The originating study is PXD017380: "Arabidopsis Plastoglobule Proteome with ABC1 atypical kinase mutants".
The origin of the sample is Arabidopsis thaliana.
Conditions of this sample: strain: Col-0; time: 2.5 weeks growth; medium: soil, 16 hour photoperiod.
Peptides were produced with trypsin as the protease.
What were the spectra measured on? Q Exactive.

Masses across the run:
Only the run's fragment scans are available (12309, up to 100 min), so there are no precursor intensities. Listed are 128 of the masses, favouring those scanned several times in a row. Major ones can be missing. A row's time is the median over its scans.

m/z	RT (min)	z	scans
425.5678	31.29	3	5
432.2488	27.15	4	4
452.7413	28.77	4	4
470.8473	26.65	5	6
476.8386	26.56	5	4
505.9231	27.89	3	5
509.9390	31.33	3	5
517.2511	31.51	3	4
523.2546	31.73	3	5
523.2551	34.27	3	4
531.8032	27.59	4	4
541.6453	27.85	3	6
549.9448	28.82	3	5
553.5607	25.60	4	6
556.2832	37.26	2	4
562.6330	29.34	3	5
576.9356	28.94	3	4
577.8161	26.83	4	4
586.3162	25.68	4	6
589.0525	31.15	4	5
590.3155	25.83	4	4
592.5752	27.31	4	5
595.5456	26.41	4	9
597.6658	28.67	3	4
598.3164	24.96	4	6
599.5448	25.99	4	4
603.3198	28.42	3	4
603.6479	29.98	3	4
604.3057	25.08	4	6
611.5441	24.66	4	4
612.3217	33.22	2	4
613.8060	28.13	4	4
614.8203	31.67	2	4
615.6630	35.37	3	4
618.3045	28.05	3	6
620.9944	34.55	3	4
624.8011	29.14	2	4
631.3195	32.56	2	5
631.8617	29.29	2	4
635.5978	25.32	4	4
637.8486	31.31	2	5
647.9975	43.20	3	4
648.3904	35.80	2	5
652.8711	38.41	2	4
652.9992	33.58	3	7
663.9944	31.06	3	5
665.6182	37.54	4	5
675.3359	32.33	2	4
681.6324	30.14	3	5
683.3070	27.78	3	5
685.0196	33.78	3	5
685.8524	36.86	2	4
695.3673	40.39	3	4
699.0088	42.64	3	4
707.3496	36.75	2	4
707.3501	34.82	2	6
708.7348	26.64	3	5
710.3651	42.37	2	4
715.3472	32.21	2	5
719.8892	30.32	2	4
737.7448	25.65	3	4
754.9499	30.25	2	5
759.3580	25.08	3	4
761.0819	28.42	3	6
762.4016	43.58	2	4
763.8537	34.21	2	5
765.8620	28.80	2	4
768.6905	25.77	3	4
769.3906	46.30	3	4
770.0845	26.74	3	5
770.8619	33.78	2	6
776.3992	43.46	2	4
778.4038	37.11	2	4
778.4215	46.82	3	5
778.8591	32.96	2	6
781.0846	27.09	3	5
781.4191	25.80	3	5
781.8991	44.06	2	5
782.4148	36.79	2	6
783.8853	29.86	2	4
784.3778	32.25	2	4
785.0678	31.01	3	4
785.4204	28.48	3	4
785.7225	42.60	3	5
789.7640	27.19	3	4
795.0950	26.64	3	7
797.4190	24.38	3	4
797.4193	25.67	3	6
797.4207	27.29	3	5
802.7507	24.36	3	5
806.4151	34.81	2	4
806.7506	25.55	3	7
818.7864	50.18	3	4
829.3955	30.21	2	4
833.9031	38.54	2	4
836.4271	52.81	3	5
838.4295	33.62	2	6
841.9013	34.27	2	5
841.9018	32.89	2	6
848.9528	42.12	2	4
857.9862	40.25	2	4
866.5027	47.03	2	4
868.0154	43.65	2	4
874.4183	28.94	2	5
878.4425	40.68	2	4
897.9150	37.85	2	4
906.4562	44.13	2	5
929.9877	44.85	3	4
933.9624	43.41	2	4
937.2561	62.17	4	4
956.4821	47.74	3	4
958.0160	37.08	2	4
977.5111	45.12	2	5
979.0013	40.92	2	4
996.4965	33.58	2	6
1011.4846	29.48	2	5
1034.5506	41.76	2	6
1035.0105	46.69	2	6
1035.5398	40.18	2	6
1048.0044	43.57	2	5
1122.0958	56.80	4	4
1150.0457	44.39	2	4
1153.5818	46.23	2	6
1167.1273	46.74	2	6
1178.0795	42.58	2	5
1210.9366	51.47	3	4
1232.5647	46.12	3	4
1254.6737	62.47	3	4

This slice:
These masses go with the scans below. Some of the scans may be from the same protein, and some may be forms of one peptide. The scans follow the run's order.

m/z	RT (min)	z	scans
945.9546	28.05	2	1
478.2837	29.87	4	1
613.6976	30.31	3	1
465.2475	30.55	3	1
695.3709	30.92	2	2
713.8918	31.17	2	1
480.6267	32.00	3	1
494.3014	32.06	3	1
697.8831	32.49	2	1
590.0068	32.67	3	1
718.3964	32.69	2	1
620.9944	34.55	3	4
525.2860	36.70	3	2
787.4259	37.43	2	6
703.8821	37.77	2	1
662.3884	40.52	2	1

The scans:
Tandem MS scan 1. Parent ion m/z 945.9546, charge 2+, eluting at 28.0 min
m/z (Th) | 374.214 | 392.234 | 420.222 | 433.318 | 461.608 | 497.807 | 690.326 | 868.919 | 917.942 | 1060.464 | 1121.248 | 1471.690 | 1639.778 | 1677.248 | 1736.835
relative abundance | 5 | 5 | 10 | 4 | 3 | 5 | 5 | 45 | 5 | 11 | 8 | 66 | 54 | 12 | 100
Leading candidate: GPPPAPSGGLPGTDNSDQAR 90%
Explained peaks: 374.214 -> y3, 392.234 -> a5, 420.222 -> b5, 690.326 -> y6, 868.919 -> y18++, 1060.464 -> y10, 1471.690 -> y15, 1639.778 -> y17, 1736.835 -> y18

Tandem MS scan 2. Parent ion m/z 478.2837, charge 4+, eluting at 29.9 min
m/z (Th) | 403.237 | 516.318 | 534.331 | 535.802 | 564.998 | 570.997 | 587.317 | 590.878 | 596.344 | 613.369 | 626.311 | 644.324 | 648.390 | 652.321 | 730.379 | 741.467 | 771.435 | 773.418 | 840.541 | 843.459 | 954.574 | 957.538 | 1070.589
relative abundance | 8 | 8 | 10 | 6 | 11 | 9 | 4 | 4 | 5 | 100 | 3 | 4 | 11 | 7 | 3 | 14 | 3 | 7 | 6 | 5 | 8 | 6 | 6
Leading candidate: AKESAKDIINVKPLIDR 99%
Explained peaks: 403.237 -> y3, 516.318 -> y4, 534.331 -> y9++, 535.802 -> b10++, 570.997 -> y15+++, 590.878 -> y10++, 596.344 -> y5-NH3, 613.369 -> y5, 648.390 -> y11++, 730.379 -> b7, 741.467 -> y6, 840.541 -> y7, 843.459 -> b8, 954.574 -> y8, 1070.589 -> b10

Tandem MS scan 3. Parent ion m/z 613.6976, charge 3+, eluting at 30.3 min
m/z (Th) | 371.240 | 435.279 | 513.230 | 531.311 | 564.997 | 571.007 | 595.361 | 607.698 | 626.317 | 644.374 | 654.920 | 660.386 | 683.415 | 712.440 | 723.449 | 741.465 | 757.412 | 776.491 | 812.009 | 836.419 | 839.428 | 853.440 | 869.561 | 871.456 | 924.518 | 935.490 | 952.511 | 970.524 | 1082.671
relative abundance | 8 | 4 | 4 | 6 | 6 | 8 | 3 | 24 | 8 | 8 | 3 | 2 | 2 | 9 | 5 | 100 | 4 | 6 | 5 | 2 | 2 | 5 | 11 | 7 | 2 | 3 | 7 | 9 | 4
Leading candidate: ESAKDIINVKPLIDRK 99%
Explained peaks: 371.240 -> y6++, 435.279 -> y7++, 513.230 -> b5-H2O, 595.361 -> PLIDR internal, 607.698 -> parent-H2O+++, 626.317 -> b6-H2O, 654.920 -> y11++, 712.440 -> y12++, 723.449 -> y6-H2O, 741.465 -> y6, 757.412 -> b7, 776.491 -> y13++, 812.009 -> y14++, 853.440 -> b8-H2O, 869.561 -> y7, 871.456 -> b8, 952.511 -> b9-H2O, 970.524 -> b9, 1082.671 -> y9

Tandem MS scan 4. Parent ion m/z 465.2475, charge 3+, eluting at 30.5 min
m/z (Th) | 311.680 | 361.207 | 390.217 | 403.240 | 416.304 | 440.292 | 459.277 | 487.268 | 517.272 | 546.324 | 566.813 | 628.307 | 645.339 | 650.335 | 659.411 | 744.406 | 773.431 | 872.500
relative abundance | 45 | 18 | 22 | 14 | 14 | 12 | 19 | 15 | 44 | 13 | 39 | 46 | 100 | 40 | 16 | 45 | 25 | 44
Leading candidate: KAW[Trp->Kynurenin]PYVQNDLR 85%
Explained peaks: 390.217 -> b3, 403.240 -> y3, 459.277 -> a4, 487.268 -> b4, 517.272 -> y4, 628.307 -> y5-NH3, 645.339 -> y5, 650.335 -> b5, 744.406 -> y6

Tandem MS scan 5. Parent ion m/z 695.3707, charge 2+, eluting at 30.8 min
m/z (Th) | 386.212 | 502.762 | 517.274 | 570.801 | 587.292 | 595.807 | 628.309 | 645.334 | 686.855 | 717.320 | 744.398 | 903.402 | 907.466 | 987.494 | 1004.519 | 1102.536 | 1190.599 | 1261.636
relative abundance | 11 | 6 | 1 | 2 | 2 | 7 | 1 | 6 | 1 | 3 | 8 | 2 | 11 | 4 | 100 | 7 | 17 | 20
Against scan 4, the neutral mass is about 3.99 Da lighter. Recurring here: that scan's y4, y5 and y6.
Leading candidate: KAWPYVQNDLR 99%
Explained peaks: 502.762 -> y8++, 517.274 -> y4, 587.292 -> y9-NH3++, 595.807 -> y9++, 628.309 -> y5-NH3, 645.334 -> y5, 686.855 -> parent-NH3++, 717.320 -> PYVQND internal, 744.398 -> y6, 907.466 -> y7, 1004.519 -> y8, 1102.536 -> b9, 1190.599 -> y9, 1261.636 -> y10

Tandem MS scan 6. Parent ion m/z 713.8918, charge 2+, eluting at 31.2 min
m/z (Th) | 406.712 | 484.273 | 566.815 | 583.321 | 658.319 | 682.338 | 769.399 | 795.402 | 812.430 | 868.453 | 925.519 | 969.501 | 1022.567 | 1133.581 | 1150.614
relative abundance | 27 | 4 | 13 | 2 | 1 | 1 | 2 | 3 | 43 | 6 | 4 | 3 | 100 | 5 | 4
Leading candidate: YLQPLPPTEAAAR 90%
Explained peaks: 406.712 -> y8++, 566.815 -> y11-H2O++, 795.402 -> y8-NH3, 812.430 -> y8, 925.519 -> y9, 1022.567 -> y10, 1133.581 -> y11-NH3, 1150.614 -> y11

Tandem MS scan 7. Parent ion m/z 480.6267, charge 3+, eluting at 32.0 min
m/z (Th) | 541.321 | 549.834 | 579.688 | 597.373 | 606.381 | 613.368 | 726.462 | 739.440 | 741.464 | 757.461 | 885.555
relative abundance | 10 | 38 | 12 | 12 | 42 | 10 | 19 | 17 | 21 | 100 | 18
Leading candidate: DIINVKP[Oxidation]LIDRK 35%
Explained peaks: 541.321 -> y9-NH3++, 549.834 -> y9++, 597.373 -> y10-H2O++, 606.381 -> y10++, 739.440 -> y6-H2O, 757.461 -> y6, 885.555 -> y7

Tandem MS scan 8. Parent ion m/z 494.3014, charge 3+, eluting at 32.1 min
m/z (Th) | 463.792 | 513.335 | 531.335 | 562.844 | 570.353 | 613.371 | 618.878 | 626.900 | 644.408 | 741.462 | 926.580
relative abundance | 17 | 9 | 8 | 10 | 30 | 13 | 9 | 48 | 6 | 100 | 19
Leading candidate: DIINVK[Carbamidomethyl]PLIDRK 90%
Explained peaks: 463.792 -> y7++, 513.335 -> y8++, 531.335 -> y4, 570.353 -> y9++, 626.900 -> y10++, 644.408 -> y5, 741.462 -> y6, 926.580 -> y7

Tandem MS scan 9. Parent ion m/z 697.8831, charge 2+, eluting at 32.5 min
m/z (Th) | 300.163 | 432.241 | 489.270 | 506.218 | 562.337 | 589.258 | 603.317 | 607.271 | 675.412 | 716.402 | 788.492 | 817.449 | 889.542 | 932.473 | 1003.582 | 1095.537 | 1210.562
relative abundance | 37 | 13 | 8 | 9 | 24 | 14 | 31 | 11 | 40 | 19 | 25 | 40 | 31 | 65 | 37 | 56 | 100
Leading candidate: YDLNTIISSKP[Oxidation]K 35%
Explained peaks: 506.218 -> b4, 589.258 -> b5-H2O, 607.271 -> b5, 675.412 -> y6, 788.492 -> y7, 889.542 -> y8, 1003.582 -> y9

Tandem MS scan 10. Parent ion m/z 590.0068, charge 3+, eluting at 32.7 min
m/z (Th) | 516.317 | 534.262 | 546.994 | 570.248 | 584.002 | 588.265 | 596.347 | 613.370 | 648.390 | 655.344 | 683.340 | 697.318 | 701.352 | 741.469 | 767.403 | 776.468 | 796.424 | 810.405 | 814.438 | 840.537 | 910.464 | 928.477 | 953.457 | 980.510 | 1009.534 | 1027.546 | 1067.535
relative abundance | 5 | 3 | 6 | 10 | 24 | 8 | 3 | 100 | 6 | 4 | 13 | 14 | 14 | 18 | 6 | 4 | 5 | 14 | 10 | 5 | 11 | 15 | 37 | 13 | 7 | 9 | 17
Against scan 2, the neutral mass is about 142.11 Da lighter. The peaks in common include that scan's y4, y5, y6, y7 and y11++. Shifted by that mass: scan 2's b7 to 588.265 (b5 here), b8 to 701.352 (b6 here), b10 to 928.477 (b8 here).
Leading candidate: ESAK[Carbamidomethyl]DIINVKPLIDR 70%
Explained peaks: 516.317 -> y4, 546.994 -> y14+++, 584.002 -> parent-H2O+++, 588.265 -> b5, 596.347 -> y5-NH3, 613.370 -> y5, 648.390 -> y11++, 683.340 -> b6-H2O, 701.352 -> b6, 741.469 -> y6, 776.468 -> y13++, 796.424 -> b7-H2O, 814.438 -> b7, 840.537 -> y7, 910.464 -> b8-H2O, 928.477 -> b8, 1009.534 -> b9-H2O, 1027.546 -> b9

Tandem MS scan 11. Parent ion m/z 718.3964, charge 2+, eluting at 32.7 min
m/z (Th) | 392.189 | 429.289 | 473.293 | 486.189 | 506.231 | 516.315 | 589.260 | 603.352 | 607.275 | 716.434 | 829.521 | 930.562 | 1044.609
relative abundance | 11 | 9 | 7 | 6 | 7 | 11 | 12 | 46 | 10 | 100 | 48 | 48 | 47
Leading candidate: YDLNTIISSK[Carbamidomethyl]PK 65%; or YDLNTIISSKPK[Carbamidomethyl] 5%
Same sequence; the site is what is uncertain.
Explained peaks for the first candidate: 392.189 -> b3, 429.289 -> y3, 506.231 -> b4, 516.315 -> y4, 589.260 -> b5-H2O, 603.352 -> y5, 607.275 -> b5, 716.434 -> y6, 829.521 -> y7, 930.562 -> y8, 1044.609 -> y9

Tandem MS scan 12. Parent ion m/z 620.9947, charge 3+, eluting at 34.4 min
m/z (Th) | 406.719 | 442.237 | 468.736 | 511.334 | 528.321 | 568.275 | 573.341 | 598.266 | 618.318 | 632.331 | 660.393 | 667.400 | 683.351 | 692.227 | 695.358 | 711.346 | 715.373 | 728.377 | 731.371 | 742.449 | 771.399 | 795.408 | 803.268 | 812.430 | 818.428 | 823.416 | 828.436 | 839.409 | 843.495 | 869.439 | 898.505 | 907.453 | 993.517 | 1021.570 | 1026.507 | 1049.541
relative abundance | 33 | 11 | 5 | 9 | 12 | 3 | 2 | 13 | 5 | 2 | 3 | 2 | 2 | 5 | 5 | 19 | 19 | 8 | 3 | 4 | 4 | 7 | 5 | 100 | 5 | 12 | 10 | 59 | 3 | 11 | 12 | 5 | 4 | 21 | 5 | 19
Leading candidate: no reliable match

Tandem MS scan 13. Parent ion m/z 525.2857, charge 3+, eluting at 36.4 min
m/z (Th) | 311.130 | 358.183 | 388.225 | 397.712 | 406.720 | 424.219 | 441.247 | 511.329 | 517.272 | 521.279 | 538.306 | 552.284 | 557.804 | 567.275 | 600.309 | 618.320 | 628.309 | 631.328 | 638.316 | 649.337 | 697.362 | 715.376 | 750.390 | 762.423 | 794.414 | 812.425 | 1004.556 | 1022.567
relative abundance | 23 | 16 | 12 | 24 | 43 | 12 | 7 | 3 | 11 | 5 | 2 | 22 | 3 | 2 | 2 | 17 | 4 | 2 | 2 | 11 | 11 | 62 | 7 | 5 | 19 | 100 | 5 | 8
Against scan 6, the neutral mass is about 147.07 Da heavier. Recurring here: that scan's y8, y8++ and y10.
Leading candidate: FYLQPLPPTEAAAR 99%
Explained peaks: 388.225 -> y4, 397.712 -> y8-H2O++, 406.720 -> y8++, 424.219 -> b3, 517.272 -> y5, 552.284 -> b4, 567.275 -> PPTEAA internal, 600.309 -> y6-H2O, 618.320 -> y6, 631.328 -> b5-H2O, 649.337 -> b5, 697.362 -> y7-H2O, 715.376 -> y7, 762.423 -> b6, 794.414 -> y8-H2O, 812.425 -> y8, 1004.556 -> y10-H2O, 1022.567 -> y10

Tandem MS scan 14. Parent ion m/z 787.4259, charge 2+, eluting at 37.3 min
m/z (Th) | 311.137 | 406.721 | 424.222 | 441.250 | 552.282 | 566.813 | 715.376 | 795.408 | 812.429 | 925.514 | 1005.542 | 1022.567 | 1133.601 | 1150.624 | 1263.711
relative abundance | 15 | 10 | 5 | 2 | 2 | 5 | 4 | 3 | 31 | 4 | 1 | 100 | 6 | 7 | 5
Same neutral mass as scan 13, at another charge. Recurring here: that scan's b3, b4, y7, y8, y8++ and y10.
Leading candidate: FYLQPLPPTEAAAR 90%
Explained peaks: 311.137 -> b2, 406.721 -> y8++, 424.222 -> b3, 552.282 -> b4, 566.813 -> y11-H2O++, 715.376 -> y7, 795.408 -> y8-NH3, 812.429 -> y8, 925.514 -> y9, 1005.542 -> y10-NH3, 1022.567 -> y10, 1133.601 -> y11-NH3, 1150.624 -> y11, 1263.711 -> y12

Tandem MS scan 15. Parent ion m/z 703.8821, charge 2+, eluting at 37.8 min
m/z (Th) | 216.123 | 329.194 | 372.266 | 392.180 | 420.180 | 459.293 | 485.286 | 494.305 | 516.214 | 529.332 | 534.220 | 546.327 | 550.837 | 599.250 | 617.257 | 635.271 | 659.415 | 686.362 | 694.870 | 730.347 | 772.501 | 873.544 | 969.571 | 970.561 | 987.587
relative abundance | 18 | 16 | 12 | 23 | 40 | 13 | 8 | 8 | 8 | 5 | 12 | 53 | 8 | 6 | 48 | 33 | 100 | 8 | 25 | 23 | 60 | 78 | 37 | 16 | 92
Leading candidate: [Formyl]-YDLNTIISSKPK 90%
Explained peaks: 372.266 -> y3, 392.180 -> a3, 420.180 -> b3, 459.293 -> y4, 485.286 -> y9-H2O++, 494.305 -> y9++, 516.214 -> b4-H2O, 534.220 -> b4, 546.327 -> y5, 550.837 -> y10++, 617.257 -> b5-H2O, 635.271 -> b5, 659.415 -> y6, 694.870 -> parent-H2O++, 730.347 -> b6-H2O, 772.501 -> y7, 873.544 -> y8, 969.571 -> y9-H2O, 970.561 -> y9-NH3, 987.587 -> y9

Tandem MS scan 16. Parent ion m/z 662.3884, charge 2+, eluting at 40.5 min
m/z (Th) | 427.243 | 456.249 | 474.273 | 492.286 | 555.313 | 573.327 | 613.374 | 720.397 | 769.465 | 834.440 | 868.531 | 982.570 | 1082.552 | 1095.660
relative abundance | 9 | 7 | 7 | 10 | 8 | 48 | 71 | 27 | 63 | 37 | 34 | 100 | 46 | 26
Leading candidate: DIINVK[Formyl]PLIDR 90%
Explained peaks: 456.249 -> b4, 555.313 -> b5, 613.374 -> y5, 769.465 -> y6, 868.531 -> y7, 982.570 -> y8, 1095.660 -> y9

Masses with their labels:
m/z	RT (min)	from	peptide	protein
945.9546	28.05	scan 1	GPPPAPSGGLPGTDNSDQAR	a variant or close relative of PSBQ1
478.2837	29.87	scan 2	AKESAKDIINVKPLIDR	PSBQ1
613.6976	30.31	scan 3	ESAKDIINVKPLIDRK	PSBQ1
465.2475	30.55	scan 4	KAW[Trp->Kynurenin]PYVQNDLR	PSBQ1 (or a close relative)
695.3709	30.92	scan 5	KAWPYVQNDLR	PSBQ1 (or a close relative)
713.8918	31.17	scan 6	YLQPLPPTEAAAR	PSBQ1
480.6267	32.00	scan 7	DIINVKP[Oxidation]LIDRK (only a guess)	PSBQ1, if the peptide is right
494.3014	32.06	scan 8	DIINVK[Carbamidomethyl]PLIDRK	PSBQ1
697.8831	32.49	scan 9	YDLNTIISSKP[Oxidation]K (only a guess)	PSBQ1, if the peptide is right
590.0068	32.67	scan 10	ESAK[Carbamidomethyl]DIINVKPLIDR (uncertain)	PSBQ1, if the peptide is right
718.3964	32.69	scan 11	YDLNTIISSK[Carbamidomethyl]PK (uncertain)	PSBQ1, if the peptide is right
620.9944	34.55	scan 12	unassigned	-
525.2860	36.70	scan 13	FYLQPLPPTEAAAR	PSBQ1
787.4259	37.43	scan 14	FYLQPLPPTEAAAR	PSBQ1
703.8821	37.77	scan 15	[Formyl]-YDLNTIISSKPK	PSBQ1
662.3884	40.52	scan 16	DIINVK[Formyl]PLIDR	PSBQ1

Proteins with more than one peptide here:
- Scans 1, 2, 3, 4, 5, 6, 8, 13, 14, 15 and 16: 9 peptides of Oxygen-evolving enhancer protein 3-1, chloroplastic (PSBQ1, Q9XFT3) or of its close relatives. Scans 7, 9, 10 and 11 may belong here too.